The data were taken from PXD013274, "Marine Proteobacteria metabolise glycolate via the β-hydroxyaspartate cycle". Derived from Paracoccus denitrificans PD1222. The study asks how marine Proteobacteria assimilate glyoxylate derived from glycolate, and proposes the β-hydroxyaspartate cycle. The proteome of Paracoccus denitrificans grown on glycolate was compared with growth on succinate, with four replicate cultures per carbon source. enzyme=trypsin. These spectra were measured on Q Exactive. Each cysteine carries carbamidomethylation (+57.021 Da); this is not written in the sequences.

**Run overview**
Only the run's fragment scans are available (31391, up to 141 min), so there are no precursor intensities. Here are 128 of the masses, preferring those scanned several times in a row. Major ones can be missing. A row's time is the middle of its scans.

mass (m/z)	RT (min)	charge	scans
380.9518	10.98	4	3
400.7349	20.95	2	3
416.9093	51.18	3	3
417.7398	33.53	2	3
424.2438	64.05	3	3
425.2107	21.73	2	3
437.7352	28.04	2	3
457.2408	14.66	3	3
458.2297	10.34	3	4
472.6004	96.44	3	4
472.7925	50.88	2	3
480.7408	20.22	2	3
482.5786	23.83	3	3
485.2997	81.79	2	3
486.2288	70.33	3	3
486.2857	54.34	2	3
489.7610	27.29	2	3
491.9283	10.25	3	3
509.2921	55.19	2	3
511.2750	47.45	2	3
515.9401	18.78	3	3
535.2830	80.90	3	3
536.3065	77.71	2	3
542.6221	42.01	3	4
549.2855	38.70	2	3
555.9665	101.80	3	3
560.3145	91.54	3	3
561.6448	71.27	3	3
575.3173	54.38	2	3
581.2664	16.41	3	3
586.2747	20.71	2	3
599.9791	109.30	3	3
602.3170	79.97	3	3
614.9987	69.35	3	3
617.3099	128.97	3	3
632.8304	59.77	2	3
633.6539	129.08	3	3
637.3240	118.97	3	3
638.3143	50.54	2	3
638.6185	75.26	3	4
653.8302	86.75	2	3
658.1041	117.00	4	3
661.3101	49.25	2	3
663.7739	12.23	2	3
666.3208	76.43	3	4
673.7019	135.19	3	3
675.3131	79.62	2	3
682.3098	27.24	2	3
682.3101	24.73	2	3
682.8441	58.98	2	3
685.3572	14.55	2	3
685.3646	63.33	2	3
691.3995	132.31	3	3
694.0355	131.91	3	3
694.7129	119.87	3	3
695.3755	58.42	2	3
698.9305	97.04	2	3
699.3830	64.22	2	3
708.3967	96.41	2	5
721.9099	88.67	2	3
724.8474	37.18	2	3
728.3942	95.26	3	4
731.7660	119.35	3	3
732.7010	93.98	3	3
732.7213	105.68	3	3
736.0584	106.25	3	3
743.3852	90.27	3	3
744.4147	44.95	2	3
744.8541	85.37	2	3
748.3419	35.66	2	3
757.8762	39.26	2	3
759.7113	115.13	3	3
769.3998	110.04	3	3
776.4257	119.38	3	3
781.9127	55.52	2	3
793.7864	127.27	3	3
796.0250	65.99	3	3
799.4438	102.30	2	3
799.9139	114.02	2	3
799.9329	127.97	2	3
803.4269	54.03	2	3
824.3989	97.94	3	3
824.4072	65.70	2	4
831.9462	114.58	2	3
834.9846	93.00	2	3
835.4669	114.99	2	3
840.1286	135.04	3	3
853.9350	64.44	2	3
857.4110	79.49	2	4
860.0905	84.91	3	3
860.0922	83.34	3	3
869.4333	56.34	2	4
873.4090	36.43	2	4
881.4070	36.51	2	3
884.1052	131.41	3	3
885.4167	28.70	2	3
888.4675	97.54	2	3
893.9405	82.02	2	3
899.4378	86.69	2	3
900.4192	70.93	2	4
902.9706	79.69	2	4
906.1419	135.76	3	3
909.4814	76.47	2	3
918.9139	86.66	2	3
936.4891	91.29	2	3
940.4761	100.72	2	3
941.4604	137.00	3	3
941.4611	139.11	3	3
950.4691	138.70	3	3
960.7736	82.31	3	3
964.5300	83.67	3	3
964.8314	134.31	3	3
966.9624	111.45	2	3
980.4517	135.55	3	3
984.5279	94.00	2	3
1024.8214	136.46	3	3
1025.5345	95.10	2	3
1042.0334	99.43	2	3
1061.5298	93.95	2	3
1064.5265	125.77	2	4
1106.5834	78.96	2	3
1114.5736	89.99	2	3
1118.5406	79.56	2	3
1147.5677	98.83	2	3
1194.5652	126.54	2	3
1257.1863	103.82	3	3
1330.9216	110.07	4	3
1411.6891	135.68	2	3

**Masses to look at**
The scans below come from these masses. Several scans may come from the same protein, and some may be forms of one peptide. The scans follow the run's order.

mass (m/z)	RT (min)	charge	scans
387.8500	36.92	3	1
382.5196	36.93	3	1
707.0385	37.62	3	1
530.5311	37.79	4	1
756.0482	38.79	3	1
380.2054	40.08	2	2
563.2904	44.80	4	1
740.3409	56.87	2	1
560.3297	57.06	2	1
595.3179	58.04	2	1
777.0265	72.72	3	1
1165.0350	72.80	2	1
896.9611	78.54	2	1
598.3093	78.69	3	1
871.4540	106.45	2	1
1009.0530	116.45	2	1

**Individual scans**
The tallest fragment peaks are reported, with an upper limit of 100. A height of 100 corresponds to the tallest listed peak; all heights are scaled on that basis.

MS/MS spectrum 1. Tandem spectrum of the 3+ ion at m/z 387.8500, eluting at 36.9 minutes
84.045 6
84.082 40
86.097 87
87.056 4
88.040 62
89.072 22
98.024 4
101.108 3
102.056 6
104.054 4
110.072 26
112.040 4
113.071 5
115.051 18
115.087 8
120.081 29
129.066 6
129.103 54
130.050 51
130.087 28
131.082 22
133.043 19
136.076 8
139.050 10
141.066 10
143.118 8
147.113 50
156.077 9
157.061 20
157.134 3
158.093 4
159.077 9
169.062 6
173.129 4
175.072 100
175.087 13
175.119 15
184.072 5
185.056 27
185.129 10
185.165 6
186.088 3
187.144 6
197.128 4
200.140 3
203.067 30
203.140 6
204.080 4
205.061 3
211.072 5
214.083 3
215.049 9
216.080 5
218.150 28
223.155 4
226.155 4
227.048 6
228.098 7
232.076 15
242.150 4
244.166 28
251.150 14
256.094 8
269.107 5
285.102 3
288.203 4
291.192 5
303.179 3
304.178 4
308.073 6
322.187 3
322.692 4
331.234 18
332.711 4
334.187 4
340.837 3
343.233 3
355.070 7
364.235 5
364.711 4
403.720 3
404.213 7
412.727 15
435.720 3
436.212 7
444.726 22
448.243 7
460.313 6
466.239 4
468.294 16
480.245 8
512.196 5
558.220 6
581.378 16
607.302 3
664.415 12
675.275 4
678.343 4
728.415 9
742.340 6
Candidate sequences:
1. DSACM[+15.9949]LHLAK	firm, 99%
Peak identities:
| m/z | ion |
|---|---|
| 147.11 | y1 +K |
| 218.15 | y2 +A |
| 331.23 | y3 +L |
| 468.29 | y4 +H |
| 581.38 | y5 +L |
| 291.19 | y5++ |
| 728.42 | y6 +M[+15.9949] |
| 364.71 | y6++ |
| 444.73 | y7++ +C |
| 480.25 | y8++ +A |
| 203.07 | b2 +DS |
| 129.10 | y1-H2O |
| 130.09 | y1-NH3 |
| 200.14 | y2-H2O |
| 664.42 | y6-CH4SO |
| 332.71 | y6-CH4SO++ |
| 412.73 | y7-CH4SO++ |
| 436.21 | y7-NH3++ |
| 448.24 | y8-CH4SO++ |
| 185.06 | b2-H2O |
| 256.09 | b3-H2O |
| 88.04 | a1 |
| 175.07 | a2 |
| 131.08 | internal SA-CO |
| 141.07 | internal SA-H2O |
| 157.13 | internal LA-CO |
| 159.08 | internal SA |
| 185.13 | internal LA |
| 204.08 | internal AC-CO |
| 223.16 | internal LH-CO |
| 232.08 | internal AC |
| 251.15 | internal LH |
| 308.07 | internal CM[+15.9949] |
| 322.19 | internal HLA |
| 364.24 | internal LHL |
| 558.22 | internal CM[+15.9949]LH |
| 84.08 | immonium K-NH3 |
| 86.10 | immonium L/I |
| 101.11 | immonium K |
| 104.05 | immonium M |
| 110.07 | immonium H |
| 133.04 | immonium C(cam) |

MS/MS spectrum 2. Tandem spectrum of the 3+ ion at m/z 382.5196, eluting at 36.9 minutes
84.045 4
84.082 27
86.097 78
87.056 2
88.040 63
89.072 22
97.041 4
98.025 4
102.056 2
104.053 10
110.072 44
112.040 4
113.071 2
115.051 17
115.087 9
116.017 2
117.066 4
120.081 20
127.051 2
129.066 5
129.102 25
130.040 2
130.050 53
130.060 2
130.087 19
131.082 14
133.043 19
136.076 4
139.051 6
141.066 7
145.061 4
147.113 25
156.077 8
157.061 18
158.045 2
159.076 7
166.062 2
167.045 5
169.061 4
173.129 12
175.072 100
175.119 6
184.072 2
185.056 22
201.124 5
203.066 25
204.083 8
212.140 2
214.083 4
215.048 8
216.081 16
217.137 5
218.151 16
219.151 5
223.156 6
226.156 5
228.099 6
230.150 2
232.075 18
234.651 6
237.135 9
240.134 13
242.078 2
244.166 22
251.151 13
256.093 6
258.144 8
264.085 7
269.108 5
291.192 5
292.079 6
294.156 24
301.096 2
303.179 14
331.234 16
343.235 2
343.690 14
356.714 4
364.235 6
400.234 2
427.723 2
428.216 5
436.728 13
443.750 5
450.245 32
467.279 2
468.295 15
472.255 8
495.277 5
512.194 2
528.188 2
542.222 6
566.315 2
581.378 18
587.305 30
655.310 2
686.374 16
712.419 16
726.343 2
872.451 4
Against scan 1, the neutral mass is about 15.99 Da lighter. Shared peaks include that scan's b2, y1, y2, y3, y4, y5 and y5++. Moved by the same mass, divided by the ion's charge: that scan's y6 to 712.42, y6++ to 356.71, y7++ to 436.73.
Candidate sequences:
1. DSACMLHLAK	firm, 99%
Peak identities:
| m/z | ion |
|---|---|
| 147.11 | y1 +K |
| 218.15 | y2 +A |
| 331.23 | y3 +L |
| 468.30 | y4 +H |
| 234.65 | y4++ |
| 581.38 | y5 +L |
| 291.19 | y5++ |
| 712.42 | y6 +M |
| 356.71 | y6++ |
| 872.45 | y7 +C |
| 436.73 | y7++ |
| 203.07 | b2 +DS |
| 129.10 | y1-H2O |
| 130.09 | y1-NH3 |
| 201.12 | y2-NH3 |
| 428.22 | y7-NH3++ |
| 185.06 | b2-H2O |
| 256.09 | b3-H2O |
| 88.04 | a1 |
| 175.07 | a2 |
| 131.08 | internal SA-CO |
| 141.07 | internal SA-H2O |
| 159.08 | internal SA |
| 204.08 | internal AC-CO |
| 223.16 | internal LH-CO |
| 232.08 | internal AC |
| 251.15 | internal LH |
| 264.09 | internal CM-CO |
| 292.08 | internal CM |
| 364.24 | internal LHL |
| 495.28 | internal MLHL |
| 542.22 | internal CMLH |
| 84.08 | immonium K-NH3 |
| 86.10 | immonium L/I |
| 104.05 | immonium M |
| 110.07 | immonium H |
| 133.04 | immonium C(cam) |
| 219.15 | y2 M+1 |
Probable co-eluting peptide: DSGSIVHFGAR/3 at m/z 382.53, with y1 175.12, y3 303.18, y4 450.25, y5 587.31, y6 686.37

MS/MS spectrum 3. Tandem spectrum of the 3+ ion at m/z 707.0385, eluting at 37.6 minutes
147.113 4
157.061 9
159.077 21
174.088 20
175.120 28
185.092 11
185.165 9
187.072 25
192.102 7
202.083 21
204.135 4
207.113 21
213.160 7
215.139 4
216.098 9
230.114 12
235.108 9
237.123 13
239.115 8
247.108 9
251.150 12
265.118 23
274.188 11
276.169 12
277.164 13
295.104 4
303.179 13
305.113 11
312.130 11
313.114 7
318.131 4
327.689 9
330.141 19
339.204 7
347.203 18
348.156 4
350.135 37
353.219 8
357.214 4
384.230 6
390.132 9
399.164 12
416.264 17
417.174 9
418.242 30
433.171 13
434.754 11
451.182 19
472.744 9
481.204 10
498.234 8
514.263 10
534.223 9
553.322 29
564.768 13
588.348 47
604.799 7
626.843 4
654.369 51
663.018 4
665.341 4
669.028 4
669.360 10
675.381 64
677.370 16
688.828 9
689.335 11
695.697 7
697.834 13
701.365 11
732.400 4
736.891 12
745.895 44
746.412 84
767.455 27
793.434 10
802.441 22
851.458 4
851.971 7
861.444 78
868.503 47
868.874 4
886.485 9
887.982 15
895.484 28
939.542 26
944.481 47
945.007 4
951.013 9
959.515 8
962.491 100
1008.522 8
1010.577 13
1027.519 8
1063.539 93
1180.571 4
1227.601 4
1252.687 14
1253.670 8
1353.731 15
Candidate sequences:
1. NSQSVIHTGGQAATLTHLQR	firm, 99%
Peak identities:
| m/z | ion |
|---|---|
| 175.12 | y1 +R |
| 303.18 | y2 +Q |
| 416.26 | y3 +L |
| 553.32 | y4 +H |
| 277.16 | y4++ |
| 654.37 | y5 +T |
| 327.69 | y5++ |
| 767.46 | y6 +L |
| 384.23 | y6++ |
| 868.50 | y7 +T |
| 434.75 | y7++ |
| 939.54 | y8 +A |
| 1010.58 | y9 +A |
| 1252.69 | y12 +GGQ |
| 626.84 | y12++ |
| 1353.73 | y13 +T |
| 677.37 | y13++ |
| 745.90 | y14++ +H |
| 802.44 | y15++ +I |
| 851.97 | y16++ +V |
| 895.48 | y17++ +S |
| 959.52 | y18++ +Q |
| 669.03 | y19+++ +S |
| 202.08 | b2 +NS |
| 330.14 | b3 +Q |
| 417.17 | b4 +S |
| 1180.57 | b12 |
| 736.89 | y14-H2O++ |
| 793.43 | y15-H2O++ |
| 886.49 | y17-H2O++ |
| 951.01 | y18-NH3++ |
| 312.13 | b3-H2O |
| 313.11 | b3-NH3 |
| 399.16 | b4-H2O |
| 498.23 | b5-H2O |
| 174.09 | a2 |
| 701.37 | prec-NH3+++ |
| 216.10 | internal TGG |
| 357.21 | internal AATL |
| 669.36 | y19+++ M+1 |

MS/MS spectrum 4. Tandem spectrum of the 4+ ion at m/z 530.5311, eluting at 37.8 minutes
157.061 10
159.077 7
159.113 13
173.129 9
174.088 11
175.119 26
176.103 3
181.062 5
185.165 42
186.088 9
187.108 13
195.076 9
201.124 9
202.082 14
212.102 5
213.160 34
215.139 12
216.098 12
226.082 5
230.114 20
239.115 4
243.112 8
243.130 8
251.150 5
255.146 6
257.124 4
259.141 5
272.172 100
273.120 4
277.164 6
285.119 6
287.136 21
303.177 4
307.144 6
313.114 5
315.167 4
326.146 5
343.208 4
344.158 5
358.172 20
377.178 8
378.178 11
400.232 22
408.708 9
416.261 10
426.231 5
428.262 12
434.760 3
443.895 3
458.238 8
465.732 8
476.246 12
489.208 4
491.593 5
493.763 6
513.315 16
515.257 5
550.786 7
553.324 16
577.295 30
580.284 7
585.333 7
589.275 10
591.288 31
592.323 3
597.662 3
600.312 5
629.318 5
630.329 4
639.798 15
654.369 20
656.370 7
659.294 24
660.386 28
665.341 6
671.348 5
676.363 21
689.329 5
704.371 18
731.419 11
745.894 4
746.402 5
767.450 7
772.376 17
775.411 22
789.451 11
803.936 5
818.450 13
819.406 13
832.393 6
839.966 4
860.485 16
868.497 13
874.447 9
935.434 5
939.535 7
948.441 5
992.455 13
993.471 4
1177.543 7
Same neutral mass as scan 3, at another charge and at about the same time. Recurring here: scan 3's y4, y4++, y5, y6, y7, y7++, y8 and y14++.
Candidate sequences:
1. NSQSVIHTGGQAATLTHLQR	good, 90%
Peak identities:
| m/z | ion |
|---|---|
| 175.12 | y1 +R |
| 303.18 | y2 +Q |
| 416.26 | y3 +L |
| 553.32 | y4 +H |
| 277.16 | y4++ |
| 654.37 | y5 +T |
| 767.45 | y6 +L |
| 868.50 | y7 +T |
| 434.76 | y7++ |
| 939.54 | y8 +A |
| 745.89 | y14++ |
| 202.08 | b2 +NS |
| 629.32 | b6 |
| 313.11 | b3-NH3 |
| 174.09 | a2 |
| 746.40 | y14++ M+1 |

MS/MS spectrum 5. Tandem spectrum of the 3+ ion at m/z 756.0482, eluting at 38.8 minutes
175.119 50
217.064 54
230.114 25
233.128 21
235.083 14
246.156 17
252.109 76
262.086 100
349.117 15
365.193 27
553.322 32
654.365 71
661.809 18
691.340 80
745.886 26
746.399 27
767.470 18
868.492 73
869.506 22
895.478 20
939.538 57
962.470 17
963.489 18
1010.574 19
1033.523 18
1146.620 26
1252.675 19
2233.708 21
Compared with scan 4, the neutral mass is about 147.03 Da heavier. Recurring here: that scan's y1, y4, y5, y7, y8 and y14++. Moved by the same mass: scan 4's b2 to 349.12 (b3 here).
Candidate sequences:
1. M[+15.9949]NSQSVIHTGGQAATLTHLQR	firm, 99%
Peak identities:
| m/z | ion |
|---|---|
| 175.12 | y1 +R |
| 553.32 | y4 +HLQ |
| 654.37 | y5 +T |
| 868.49 | y7 +TL |
| 939.54 | y8 +A |
| 1010.57 | y9 +A |
| 1252.68 | y12 +GGQ |
| 745.89 | y14++ +HT |
| 895.48 | y17++ +SVI |
| 262.09 | b2 +M[+15.9949]N |
| 349.12 | b3 +S |

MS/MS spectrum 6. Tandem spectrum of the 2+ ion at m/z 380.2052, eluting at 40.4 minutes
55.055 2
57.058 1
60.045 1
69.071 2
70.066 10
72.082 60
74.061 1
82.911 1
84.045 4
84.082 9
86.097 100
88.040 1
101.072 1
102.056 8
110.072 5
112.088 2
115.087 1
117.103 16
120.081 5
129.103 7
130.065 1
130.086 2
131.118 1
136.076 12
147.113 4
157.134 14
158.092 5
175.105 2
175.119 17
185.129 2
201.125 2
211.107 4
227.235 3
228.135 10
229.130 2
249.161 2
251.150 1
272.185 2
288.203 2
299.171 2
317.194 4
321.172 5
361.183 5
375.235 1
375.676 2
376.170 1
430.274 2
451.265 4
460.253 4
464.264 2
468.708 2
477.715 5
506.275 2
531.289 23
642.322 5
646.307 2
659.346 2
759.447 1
Candidate sequences:
1. IDGLEGR	tentative, 50%
2. another sequence or form	tentative, 50%
Peak identities:
| m/z | ion |
|---|---|
| 175.12 | y1 +R |
| 361.18 | y3 +EG |
| 531.29 | y5 +GL |
| 646.31 | y6 +D |
| 158.09 | y1-NH3 |
| 211.11 | b2-H2O |
| 201.13 | a2 |
| 84.05 | immonium E-H2O |
| 86.10 | immonium L/I |
| 88.04 | immonium D |
| 102.06 | immonium E |
| 112.09 | immonium R-NH3 |

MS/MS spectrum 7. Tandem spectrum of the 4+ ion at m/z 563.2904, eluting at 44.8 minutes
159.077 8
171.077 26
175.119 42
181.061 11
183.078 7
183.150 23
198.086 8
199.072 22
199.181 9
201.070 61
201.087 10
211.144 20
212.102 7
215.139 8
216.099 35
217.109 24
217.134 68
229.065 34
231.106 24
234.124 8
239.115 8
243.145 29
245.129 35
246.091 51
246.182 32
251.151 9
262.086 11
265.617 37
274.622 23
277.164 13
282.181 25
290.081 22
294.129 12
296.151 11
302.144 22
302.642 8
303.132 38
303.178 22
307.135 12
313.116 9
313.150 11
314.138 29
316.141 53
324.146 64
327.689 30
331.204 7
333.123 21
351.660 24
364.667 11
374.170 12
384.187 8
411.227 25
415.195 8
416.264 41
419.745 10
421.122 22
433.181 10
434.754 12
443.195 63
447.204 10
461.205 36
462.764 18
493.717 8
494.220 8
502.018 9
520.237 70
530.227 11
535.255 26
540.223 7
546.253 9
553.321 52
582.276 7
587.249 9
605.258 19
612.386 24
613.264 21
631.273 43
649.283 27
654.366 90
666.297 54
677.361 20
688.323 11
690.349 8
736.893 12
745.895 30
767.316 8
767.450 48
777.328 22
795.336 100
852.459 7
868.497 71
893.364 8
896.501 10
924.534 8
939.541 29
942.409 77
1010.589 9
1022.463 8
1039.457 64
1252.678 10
Against scan 5, this peptide measures about 15.99 Da lighter. Shared peaks include that scan's y1, y4, y5, y7, y8, y9, y12 and y14++. Shifted by that mass: that scan's b2 to 246.09, b3 to 333.12.
Candidate sequences:
1. MNSQSVIHTGGQAATLTHLQR	firm, 99%
Peak identities:
| m/z | ion |
|---|---|
| 175.12 | y1 +R |
| 303.18 | y2 +Q |
| 416.26 | y3 +L |
| 553.32 | y4 +H |
| 277.16 | y4++ |
| 654.37 | y5 +T |
| 327.69 | y5++ |
| 767.45 | y6 +L |
| 868.50 | y7 +T |
| 434.75 | y7++ |
| 939.54 | y8 +A |
| 1010.59 | y9 +A |
| 1252.68 | y12 +GGQ |
| 677.36 | y13++ +T |
| 745.90 | y14++ +H |
| 502.02 | y19++++ |
| 246.09 | b2 +MN |
| 333.12 | b3 +S |
| 736.89 | y14-H2O++ |
| 229.07 | b2-NH3 |
| 198.09 | internal TGG-H2O |
| 216.10 | internal TGG |
| 303.13 | internal SQS |
Probable co-eluting peptide: HWHSTPFEMCEVK/3 at m/z 563.25, with y2 246.18, b2 324.15, b3 461.21, y4 535.26, b5 649.28, y5 666.30, y6 795.34, y7 942.41, y8 1039.46

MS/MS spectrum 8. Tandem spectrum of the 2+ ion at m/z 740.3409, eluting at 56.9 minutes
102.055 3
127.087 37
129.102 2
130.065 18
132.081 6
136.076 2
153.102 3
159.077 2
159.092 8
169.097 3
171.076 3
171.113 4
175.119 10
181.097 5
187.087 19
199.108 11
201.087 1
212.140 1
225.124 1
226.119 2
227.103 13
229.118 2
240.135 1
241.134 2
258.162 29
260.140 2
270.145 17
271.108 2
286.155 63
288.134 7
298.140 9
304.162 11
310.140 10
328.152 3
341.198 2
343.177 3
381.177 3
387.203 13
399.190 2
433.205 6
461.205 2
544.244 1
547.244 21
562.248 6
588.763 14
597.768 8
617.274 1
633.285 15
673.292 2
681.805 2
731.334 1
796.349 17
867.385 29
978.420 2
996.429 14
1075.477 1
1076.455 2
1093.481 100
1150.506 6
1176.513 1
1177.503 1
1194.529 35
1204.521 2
Candidate sequences:
1. VWTPEAYAEEER	firm, 99%
Peak identities:
| m/z | ion |
|---|---|
| 175.12 | y1 +R |
| 304.16 | y2 +E |
| 433.21 | y3 +E |
| 562.25 | y4 +E |
| 633.29 | y5 +A |
| 796.35 | y6 +Y |
| 867.39 | y7 +A |
| 996.43 | y8 +E |
| 1093.48 | y9 +P |
| 547.24 | y9++ |
| 1194.53 | y10 +T |
| 597.77 | y10++ |
| 286.16 | b2 +VW |
| 387.20 | b3 +T |
| 1176.51 | b10 |
| 978.42 | y8-H2O |
| 1075.48 | y9-H2O |
| 1076.46 | y9-NH3 |
| 1177.50 | y10-NH3 |
| 588.76 | y10-H2O++ |
| 681.81 | y11-H2O++ |
| 258.16 | a2 |
| 731.33 | prec-H2O++ |
| 171.11 | internal TP-CO |
| 181.10 | internal TP-H2O |
| 199.11 | internal TP |
| 201.09 | internal EA |
| 227.10 | internal PE |
| 260.14 | internal WT-CO |
| 288.13 | internal WT |
| 298.14 | internal PEA |
| 310.14 | internal TPE-H2O |
| 328.15 | internal TPE |
| 399.19 | internal TPEA |
| 461.21 | internal PEAY |
| 102.06 | immonium E |
| 136.08 | immonium Y |
| 159.09 | immonium W |

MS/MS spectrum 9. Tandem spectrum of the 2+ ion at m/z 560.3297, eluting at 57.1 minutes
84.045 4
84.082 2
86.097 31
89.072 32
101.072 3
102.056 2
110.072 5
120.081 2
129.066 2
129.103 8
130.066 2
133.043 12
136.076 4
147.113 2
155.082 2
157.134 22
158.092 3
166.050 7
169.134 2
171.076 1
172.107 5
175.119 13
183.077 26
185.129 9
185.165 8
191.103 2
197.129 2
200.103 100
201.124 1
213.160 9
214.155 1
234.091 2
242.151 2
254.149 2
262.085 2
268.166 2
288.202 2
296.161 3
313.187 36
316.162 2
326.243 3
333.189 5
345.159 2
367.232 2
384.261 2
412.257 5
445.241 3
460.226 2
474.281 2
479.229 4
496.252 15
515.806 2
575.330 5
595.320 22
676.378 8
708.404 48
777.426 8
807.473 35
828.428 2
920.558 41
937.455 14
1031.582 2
Candidate sequences:
1. AQLVIVYGTR	firm, 99%
Peak identities:
| m/z | ion |
|---|---|
| 175.12 | y1 +R |
| 333.19 | y3 +GT |
| 496.25 | y4 +Y |
| 595.32 | y5 +V |
| 708.40 | y6 +I |
| 807.47 | y7 +V |
| 920.56 | y8 +L |
| 200.10 | b2 +AQ |
| 313.19 | b3 +L |
| 412.26 | b4 +V |
| 158.09 | y1-NH3 |
| 316.16 | y3-NH3 |
| 479.23 | y4-NH3 |
| 1031.58 | y9-NH3 |
| 515.81 | y9-H2O++ |
| 183.08 | b2-NH3 |
| 296.16 | b3-NH3 |
| 172.11 | a2 |
| 384.26 | a4 |
| 185.17 | internal LV-CO |
| 213.16 | internal LV |
| 214.16 | internal QL-CO |
| 242.15 | internal QL |
| 326.24 | internal LVI |
| 84.05 | immonium Q-NH3 |
| 86.10 | immonium L/I |
| 101.07 | immonium Q |
| 136.08 | immonium Y |

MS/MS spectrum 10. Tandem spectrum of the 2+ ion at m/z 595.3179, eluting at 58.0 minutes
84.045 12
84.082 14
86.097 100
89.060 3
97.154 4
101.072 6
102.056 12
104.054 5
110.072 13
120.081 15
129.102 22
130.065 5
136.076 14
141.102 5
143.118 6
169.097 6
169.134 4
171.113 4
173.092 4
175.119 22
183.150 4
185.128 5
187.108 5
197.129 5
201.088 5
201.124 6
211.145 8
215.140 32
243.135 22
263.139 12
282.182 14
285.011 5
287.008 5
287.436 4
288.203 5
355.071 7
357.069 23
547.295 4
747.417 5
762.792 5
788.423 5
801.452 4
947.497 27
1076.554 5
Candidate sequences:
1. LEAESIQIMR	firm, 99%
Peak identities:
| m/z | ion |
|---|---|
| 175.12 | y1 +R |
| 547.30 | y4 +QIM |
| 747.42 | y6 +SI |
| 947.50 | y8 +AE |
| 1076.55 | y9 +E |
| 243.14 | b2 +LE |
| 215.14 | a2 |
| 173.09 | internal EA-CO |
| 201.09 | internal EA |
| 201.12 | internal SI |
| 84.05 | immonium E-H2O |
| 86.10 | immonium L/I |
| 101.07 | immonium Q |
| 102.06 | immonium E |
| 104.05 | immonium M |

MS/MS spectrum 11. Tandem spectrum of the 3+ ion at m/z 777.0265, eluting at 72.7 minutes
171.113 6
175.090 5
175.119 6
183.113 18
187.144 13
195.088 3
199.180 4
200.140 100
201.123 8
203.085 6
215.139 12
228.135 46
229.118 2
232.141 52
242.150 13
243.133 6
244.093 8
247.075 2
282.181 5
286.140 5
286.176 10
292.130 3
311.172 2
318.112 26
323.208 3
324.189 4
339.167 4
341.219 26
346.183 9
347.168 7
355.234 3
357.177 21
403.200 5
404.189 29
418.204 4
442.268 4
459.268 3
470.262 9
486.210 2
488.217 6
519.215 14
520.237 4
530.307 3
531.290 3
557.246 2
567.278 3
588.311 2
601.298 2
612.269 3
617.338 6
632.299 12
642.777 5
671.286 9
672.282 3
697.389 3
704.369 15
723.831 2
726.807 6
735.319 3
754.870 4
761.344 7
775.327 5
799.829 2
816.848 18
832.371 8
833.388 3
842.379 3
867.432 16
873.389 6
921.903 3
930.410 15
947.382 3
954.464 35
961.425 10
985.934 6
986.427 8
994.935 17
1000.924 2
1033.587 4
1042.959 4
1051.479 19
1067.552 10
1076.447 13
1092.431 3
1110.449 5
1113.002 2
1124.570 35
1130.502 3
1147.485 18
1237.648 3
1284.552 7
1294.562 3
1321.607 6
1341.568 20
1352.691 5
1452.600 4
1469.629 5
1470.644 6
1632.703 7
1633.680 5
Candidate sequences:
1. NLLENIYQGHADEAEIDGDGR	firm, 99%
Peak identities:
| m/z | ion |
|---|---|
| 175.12 | y1 +R |
| 232.14 | y2 +G |
| 347.17 | y3 +D |
| 404.19 | y4 +G |
| 519.22 | y5 +D |
| 632.30 | y6 +I |
| 761.34 | y7 +E |
| 961.43 | y9 +EA |
| 1076.45 | y10 +D |
| 1147.49 | y11 +A |
| 1284.55 | y12 +H |
| 642.78 | y12++ |
| 1341.57 | y13 +G |
| 671.29 | y13++ |
| 1469.63 | y14 +Q |
| 735.32 | y14++ |
| 1632.70 | y15 +Y |
| 816.85 | y15++ |
| 873.39 | y16++ +I |
| 930.41 | y17++ +N |
| 994.94 | y18++ +E |
| 1051.48 | y19++ +L |
| 228.14 | b2 +NL |
| 341.22 | b3 +L |
| 470.26 | b4 +E |
| 697.39 | b6 +NI |
| 1452.60 | y14-NH3 |
| 726.81 | y14-NH3++ |
| 921.90 | y17-NH3++ |
| 985.93 | y18-H2O++ |
| 986.43 | y18-NH3++ |
| 1042.96 | y19-NH3++ |
| 323.21 | b3-H2O |
| 324.19 | b3-NH3 |
| 567.28 | b5-NH3 |
| 200.14 | a2 |
| 442.27 | a4 |
| 195.09 | internal GH |
| 201.12 | internal ID-CO |
| 215.14 | internal LE-CO |
| 229.12 | internal ID |
| 243.13 | internal LE |
| 244.09 | internal EN |
| 286.14 | internal IDG |
| 292.13 | internal YQ |
| 339.17 | internal LEN-H2O |
| 357.18 | internal LEN |
| 486.21 | internal YQGH |
| 520.24 | internal ENIY |
| 1470.64 | y14 M+1 |

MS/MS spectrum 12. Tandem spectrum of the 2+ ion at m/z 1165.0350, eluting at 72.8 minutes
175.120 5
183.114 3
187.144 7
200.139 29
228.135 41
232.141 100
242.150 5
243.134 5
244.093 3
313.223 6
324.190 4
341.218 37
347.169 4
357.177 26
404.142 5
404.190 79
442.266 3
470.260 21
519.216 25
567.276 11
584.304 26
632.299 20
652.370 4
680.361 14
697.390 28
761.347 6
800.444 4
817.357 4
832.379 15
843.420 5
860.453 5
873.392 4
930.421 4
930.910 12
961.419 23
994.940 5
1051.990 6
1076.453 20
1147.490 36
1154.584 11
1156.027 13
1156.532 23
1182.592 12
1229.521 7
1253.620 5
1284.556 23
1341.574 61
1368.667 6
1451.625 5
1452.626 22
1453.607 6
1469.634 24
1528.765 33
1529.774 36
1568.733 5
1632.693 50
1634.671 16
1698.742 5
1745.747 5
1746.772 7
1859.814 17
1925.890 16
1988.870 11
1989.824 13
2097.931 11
Same neutral mass as scan 11, in a different charge state and at about the same time. Shared peaks include that scan's y11, y12, y13, y14, y15, y16++, y17++ and y18++.
Candidate sequences:
1. NLLENIYQGHADEAEIDGDGR	firm, 99%
Peak identities:
| m/z | ion |
|---|---|
| 175.12 | y1 +R |
| 232.14 | y2 +G |
| 347.17 | y3 +D |
| 404.19 | y4 +G |
| 519.22 | y5 +D |
| 632.30 | y6 +I |
| 761.35 | y7 +E |
| 832.38 | y8 +A |
| 961.42 | y9 +E |
| 1076.45 | y10 +D |
| 1147.49 | y11 +A |
| 1284.56 | y12 +H |
| 1341.57 | y13 +G |
| 1469.63 | y14 +Q |
| 1632.69 | y15 +Y |
| 1745.75 | y16 +I |
| 873.39 | y16++ |
| 1859.81 | y17 +N |
| 930.42 | y17++ |
| 1988.87 | y18 +E |
| 994.94 | y18++ |
| 228.14 | b2 +NL |
| 341.22 | b3 +L |
| 470.26 | b4 +E |
| 584.30 | b5 +N |
| 697.39 | b6 +I |
| 860.45 | b7 +Y |
| 1182.59 | b10 +QGH |
| 1253.62 | b11 +A |
| 1368.67 | b12 +D |
| 1568.73 | b14 +EA |
| 1925.89 | b17 +EID |
| 2097.93 | b19 +GD |
| 1451.63 | y14-H2O |
| 1452.63 | y14-NH3 |
| 324.19 | b3-NH3 |
| 567.28 | b5-NH3 |
| 680.36 | b6-NH3 |
| 843.42 | b7-NH3 |
| 200.14 | a2 |
| 313.22 | a3 |
| 442.27 | a4 |
| 1156.03 | prec-H2O++ |
| 1156.53 | prec-NH3++ |
| 243.13 | internal LE |
| 244.09 | internal EN |
| 357.18 | internal LEN |

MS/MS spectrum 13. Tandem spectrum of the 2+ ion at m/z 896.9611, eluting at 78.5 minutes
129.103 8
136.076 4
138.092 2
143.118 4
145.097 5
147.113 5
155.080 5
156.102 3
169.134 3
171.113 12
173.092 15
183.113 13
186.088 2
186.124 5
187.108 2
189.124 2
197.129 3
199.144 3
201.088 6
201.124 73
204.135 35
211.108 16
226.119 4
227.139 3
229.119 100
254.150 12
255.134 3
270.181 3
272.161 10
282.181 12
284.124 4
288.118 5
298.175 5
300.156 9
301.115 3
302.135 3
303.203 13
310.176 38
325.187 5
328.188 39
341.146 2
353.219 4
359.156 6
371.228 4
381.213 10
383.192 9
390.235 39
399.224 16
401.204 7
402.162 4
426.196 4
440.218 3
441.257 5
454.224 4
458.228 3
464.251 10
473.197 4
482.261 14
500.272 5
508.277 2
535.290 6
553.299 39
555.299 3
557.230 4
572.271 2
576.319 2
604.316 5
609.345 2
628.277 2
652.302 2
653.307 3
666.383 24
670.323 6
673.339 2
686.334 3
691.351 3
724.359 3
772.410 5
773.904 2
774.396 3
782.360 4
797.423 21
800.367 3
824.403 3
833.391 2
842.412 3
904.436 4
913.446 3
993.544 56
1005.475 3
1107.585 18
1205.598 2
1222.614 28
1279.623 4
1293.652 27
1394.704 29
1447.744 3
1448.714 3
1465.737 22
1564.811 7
Candidate sequences:
1. EVVATADNPVMLYSVGK	firm, 99%
Peak identities:
| m/z | ion |
|---|---|
| 147.11 | y1 +K |
| 204.14 | y2 +G |
| 303.20 | y3 +V |
| 390.24 | y4 +S |
| 553.30 | y5 +Y |
| 666.38 | y6 +L |
| 797.42 | y7 +M |
| 993.54 | y9 +PV |
| 1107.59 | y10 +N |
| 1222.61 | y11 +D |
| 1293.65 | y12 +A |
| 1394.70 | y13 +T |
| 1465.74 | y14 +A |
| 1564.81 | y15 +V |
| 229.12 | b2 +EV |
| 328.19 | b3 +V |
| 399.22 | b4 +A |
| 500.27 | b5 +T |
| 686.33 | b7 +AD |
| 129.10 | y1-H2O |
| 186.12 | y2-H2O |
| 187.11 | y2-NH3 |
| 535.29 | y5-H2O |
| 1205.60 | y11-NH3 |
| 1448.71 | y14-NH3 |
| 773.90 | y15-H2O++ |
| 774.40 | y15-NH3++ |
| 211.11 | b2-H2O |
| 310.18 | b3-H2O |
| 381.21 | b4-H2O |
| 482.26 | b5-H2O |
| 201.12 | a2 |
| 371.23 | a4 |
| 143.12 | internal VA-CO |
| 145.10 | internal AT-CO |
| 155.08 | internal AT-H2O |
| 169.13 | internal PV-CO |
| 171.11 | internal VA |
| 173.09 | internal AT |
| 197.13 | internal PV |
| 199.14 | internal VV |
| 254.15 | internal VAT-H2O |
| 270.18 | internal VVA |
| 272.16 | internal VAT |
| 288.12 | internal TAD |
| 301.12 | internal ADN |
| 359.16 | internal ATAD |
| 402.16 | internal TADN |
| 426.20 | internal DNPV |
| 441.26 | internal PVML |
| 604.32 | internal PVMLY |
| 691.35 | internal PVMLYS |
| 136.08 | immonium Y |

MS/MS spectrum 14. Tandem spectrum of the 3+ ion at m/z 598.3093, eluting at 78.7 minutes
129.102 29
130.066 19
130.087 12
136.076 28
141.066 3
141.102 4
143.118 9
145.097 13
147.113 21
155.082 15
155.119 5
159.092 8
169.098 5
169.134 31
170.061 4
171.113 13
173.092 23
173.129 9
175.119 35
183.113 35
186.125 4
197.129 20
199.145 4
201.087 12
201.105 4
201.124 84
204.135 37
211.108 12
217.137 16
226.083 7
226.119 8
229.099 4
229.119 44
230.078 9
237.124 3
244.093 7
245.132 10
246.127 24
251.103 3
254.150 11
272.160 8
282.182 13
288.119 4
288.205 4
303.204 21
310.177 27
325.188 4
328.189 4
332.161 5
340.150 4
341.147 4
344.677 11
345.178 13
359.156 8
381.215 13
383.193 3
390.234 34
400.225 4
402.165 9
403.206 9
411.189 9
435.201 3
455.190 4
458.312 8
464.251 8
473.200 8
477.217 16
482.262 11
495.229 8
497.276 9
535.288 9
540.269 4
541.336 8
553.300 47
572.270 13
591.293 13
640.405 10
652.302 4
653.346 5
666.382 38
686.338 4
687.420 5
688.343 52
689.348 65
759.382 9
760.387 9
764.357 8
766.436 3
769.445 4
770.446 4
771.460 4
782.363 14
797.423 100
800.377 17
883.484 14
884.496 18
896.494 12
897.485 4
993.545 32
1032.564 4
The same neutral mass as scan 13, in a different charge state and at about the same time. Recurring here: that scan's y1, y2, y3, y4, y5, y6, y7 and y9.
Candidate sequences:
1. EVVATADNPVMLYSVGK	firm, 99%
Peak identities:
| m/z | ion |
|---|---|
| 147.11 | y1 +K |
| 204.14 | y2 +G |
| 303.20 | y3 +V |
| 390.23 | y4 +S |
| 553.30 | y5 +Y |
| 666.38 | y6 +L |
| 797.42 | y7 +M |
| 896.49 | y8 +V |
| 993.55 | y9 +P |
| 497.28 | y9++ |
| 229.12 | b2 +EV |
| 328.19 | b3 +V |
| 686.34 | b7 |
| 800.38 | b8 +N |
| 129.10 | y1-H2O |
| 130.09 | y1-NH3 |
| 186.13 | y2-H2O |
| 535.29 | y5-H2O |
| 211.11 | b2-H2O |
| 310.18 | b3-H2O |
| 381.22 | b4-H2O |
| 482.26 | b5-H2O |
| 782.36 | b8-H2O |
| 201.12 | a2 |
| 143.12 | internal VA-CO |
| 145.10 | internal AT-CO |
| 155.08 | internal AT-H2O |
| 169.13 | internal PV-CO |
| 171.11 | internal VA |
| 173.09 | internal AT |
| 197.13 | internal PV |
| 199.15 | internal VV |
| 217.14 | internal ML-CO |
| 230.08 | internal DN |
| 245.13 | internal ML |
| 251.10 | internal YS |
| 254.15 | internal VAT-H2O |
| 272.16 | internal VAT |
| 288.12 | internal TAD |
| 359.16 | internal ATAD |
| 402.17 | internal TADN |
| 495.23 | internal MLYS |
| 136.08 | immonium Y |
Probable co-eluting peptide: KADILVENFAPGVMER/3 at m/z 596.98, with y1 175.12, y3 435.20, b5 541.34, y5 591.29, b6 640.41, y6 688.34, y7 759.38, b7 769.45, b8 883.48

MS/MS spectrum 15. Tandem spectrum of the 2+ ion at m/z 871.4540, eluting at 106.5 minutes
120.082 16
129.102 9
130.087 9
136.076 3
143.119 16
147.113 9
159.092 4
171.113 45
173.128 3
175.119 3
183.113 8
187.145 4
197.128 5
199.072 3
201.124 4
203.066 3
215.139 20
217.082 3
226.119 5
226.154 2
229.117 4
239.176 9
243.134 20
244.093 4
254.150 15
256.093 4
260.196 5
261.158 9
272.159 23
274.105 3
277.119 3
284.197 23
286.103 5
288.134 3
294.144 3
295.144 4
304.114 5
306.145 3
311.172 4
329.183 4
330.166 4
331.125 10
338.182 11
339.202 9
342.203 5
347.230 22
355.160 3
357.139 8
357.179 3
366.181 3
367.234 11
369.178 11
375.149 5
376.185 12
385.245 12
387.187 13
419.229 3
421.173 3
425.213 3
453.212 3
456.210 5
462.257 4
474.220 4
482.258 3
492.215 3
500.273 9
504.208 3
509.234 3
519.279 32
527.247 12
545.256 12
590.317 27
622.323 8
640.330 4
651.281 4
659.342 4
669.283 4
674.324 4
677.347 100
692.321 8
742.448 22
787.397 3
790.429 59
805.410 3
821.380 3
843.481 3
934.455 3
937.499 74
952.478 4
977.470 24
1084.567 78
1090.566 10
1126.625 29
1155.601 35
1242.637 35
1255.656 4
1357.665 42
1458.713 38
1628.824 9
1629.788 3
Candidate sequences:
1. IGLTDSAFFISAGDSLK	firm, 99%
Peak identities:
| m/z | ion |
|---|---|
| 147.11 | y1 +K |
| 260.20 | y2 +L |
| 347.23 | y3 +S |
| 462.26 | y4 +D |
| 519.28 | y5 +G |
| 590.32 | y6 +A |
| 677.35 | y7 +S |
| 790.43 | y8 +I |
| 937.50 | y9 +F |
| 1084.57 | y10 +F |
| 1155.60 | y11 +A |
| 1242.64 | y12 +S |
| 1357.67 | y13 +D |
| 1458.71 | y14 +T |
| 1628.82 | y16 +GL |
| 171.11 | b2 +IG |
| 284.20 | b3 +L |
| 385.25 | b4 +T |
| 500.27 | b5 +D |
| 805.41 | b8 +SAF |
| 952.48 | b9 +F |
| 129.10 | y1-H2O |
| 130.09 | y1-NH3 |
| 659.34 | y7-H2O |
| 367.23 | b4-H2O |
| 482.26 | b5-H2O |
| 640.33 | b7-H2O |
| 787.40 | b8-H2O |
| 143.12 | a2 |
| 173.13 | internal IS-CO |
| 183.11 | internal IS-H2O |
| 187.15 | internal LT-CO |
| 197.13 | internal LT-H2O |
| 199.07 | internal TD-H2O |
| 201.12 | internal IS |
| 203.07 | internal DS |
| 215.14 | internal LT |
| 217.08 | internal TD |
| 244.09 | internal AGD |
| 254.15 | internal GLT-H2O |
| 256.09 | internal DSA-H2O |
| 261.16 | internal FI |
| 272.16 | internal GLT |
| 274.11 | internal DSA |
| 286.10 | internal TDS-H2O |
| 288.13 | internal SAF-H2O |
| 295.14 | internal FF |
| 304.11 | internal TDS |
| 306.15 | internal SAF |
| 329.18 | internal ISAG |
| 330.17 | internal LTD |
| 331.13 | internal SAGD |
| 366.18 | internal AFF |
| 375.15 | internal TDSA |
| 387.19 | internal GLTD |
| 419.23 | internal FISA |
| 421.17 | internal DSAF |
| 453.21 | internal SAFF |
| 120.08 | immonium F |

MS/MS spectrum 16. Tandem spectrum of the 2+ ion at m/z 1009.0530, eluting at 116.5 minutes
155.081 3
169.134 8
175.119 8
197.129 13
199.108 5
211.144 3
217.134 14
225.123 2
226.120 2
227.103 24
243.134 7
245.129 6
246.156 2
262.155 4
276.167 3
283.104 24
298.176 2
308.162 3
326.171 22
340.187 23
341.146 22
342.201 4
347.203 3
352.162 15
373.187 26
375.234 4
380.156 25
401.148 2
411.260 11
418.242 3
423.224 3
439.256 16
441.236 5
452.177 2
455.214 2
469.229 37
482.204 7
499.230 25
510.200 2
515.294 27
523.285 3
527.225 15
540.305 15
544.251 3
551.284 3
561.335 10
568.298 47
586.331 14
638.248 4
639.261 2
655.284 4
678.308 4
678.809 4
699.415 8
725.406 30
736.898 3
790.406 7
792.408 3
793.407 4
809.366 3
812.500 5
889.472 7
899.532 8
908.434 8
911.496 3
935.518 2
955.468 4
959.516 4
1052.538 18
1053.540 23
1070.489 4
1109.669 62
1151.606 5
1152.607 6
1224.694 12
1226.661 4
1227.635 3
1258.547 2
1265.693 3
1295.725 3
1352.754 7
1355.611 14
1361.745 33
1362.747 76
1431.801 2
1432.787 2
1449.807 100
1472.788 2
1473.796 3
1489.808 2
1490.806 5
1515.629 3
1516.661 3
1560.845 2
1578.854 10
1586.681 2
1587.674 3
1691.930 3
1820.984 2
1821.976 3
Candidate sequences:
1. VPELEPGADPLSLLAPATAR	firm, 99%
Peak identities:
| m/z | ion |
|---|---|
| 175.12 | y1 +R |
| 246.16 | y2 +A |
| 347.20 | y3 +T |
| 418.24 | y4 +A |
| 515.29 | y5 +P |
| 586.33 | y6 +A |
| 699.42 | y7 +L |
| 812.50 | y8 +L |
| 899.53 | y9 +S |
| 1109.67 | y11 +PL |
| 1224.69 | y12 +D |
| 1295.73 | y13 +A |
| 1352.75 | y14 +G |
| 1449.81 | y15 +P |
| 725.41 | y15++ |
| 1578.85 | y16 +E |
| 1691.93 | y17 +L |
| 1820.98 | y18 +E |
| 959.52 | y19++ +P |
| 197.13 | b2 +VP |
| 326.17 | b3 +E |
| 439.26 | b4 +L |
| 568.30 | b5 +E |
| 793.41 | b8 +PGA |
| 908.43 | b9 +D |
| 1432.79 | y15-NH3 |
| 1560.85 | y16-H2O |
| 308.16 | b3-H2O |
| 169.13 | a2 |
| 298.18 | a3 |
| 411.26 | a4 |
| 540.31 | a5 |
| 155.08 | internal PG |
| 199.11 | internal PE-CO |
| 211.14 | internal PL |
| 225.12 | internal EL-H2O |
| 226.12 | internal PGA |
| 227.10 | internal PE |
| 243.13 | internal EL |
| 340.19 | internal PEL |
| 341.15 | internal PGAD |
| 469.23 | internal PELE |
| 551.28 | internal PGADPL |
| 1821.98 | y18 M+1 |

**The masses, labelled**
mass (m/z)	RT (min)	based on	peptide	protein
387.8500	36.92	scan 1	DSACM[+15.9949]LHLAK	cysD
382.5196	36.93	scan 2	DSACMLHLAK	cysD
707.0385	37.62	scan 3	NSQSVIHTGGQAATLTHLQR	cysD
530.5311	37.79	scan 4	NSQSVIHTGGQAATLTHLQR	cysD
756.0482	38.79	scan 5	M[+15.9949]NSQSVIHTGGQAATLTHLQR	cysD
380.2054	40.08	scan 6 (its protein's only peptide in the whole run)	IDGLEGR (only a guess)	Uncharacterized protein (A1B670), if the peptide is right (rests on one peptide)
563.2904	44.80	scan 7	MNSQSVIHTGGQAATLTHLQR	cysD
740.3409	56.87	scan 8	VWTPEAYAEEER	mraZ
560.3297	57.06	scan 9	AQLVIVYGTR	mraZ
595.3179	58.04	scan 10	LEAESIQIMR	cysD
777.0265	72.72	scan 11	NLLENIYQGHADEAEIDGDGR	mraZ
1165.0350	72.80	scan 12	NLLENIYQGHADEAEIDGDGR	mraZ
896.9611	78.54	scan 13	EVVATADNPVMLYSVGK	cysD
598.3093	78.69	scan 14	EVVATADNPVMLYSVGK	cysD
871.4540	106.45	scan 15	IGLTDSAFFISAGDSLK	mraZ
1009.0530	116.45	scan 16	VPELEPGADPLSLLAPATAR	mraZ

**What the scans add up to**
- Scans 1, 2, 3, 4, 5, 7, 10, 13 and 14: 5 peptides of Sulfate adenylyltransferase subunit 2 (cysD, A1BAB5). These scans cover residues 1-58 of its 311 residues.
- Scans 8, 9, 11, 12, 15 and 16: 5 peptides of Transcriptional regulator MraZ (mraZ, A1AZK0). These scans cover residues 42-51, 82-102, 113-141 and 147-166 of its 169 residues.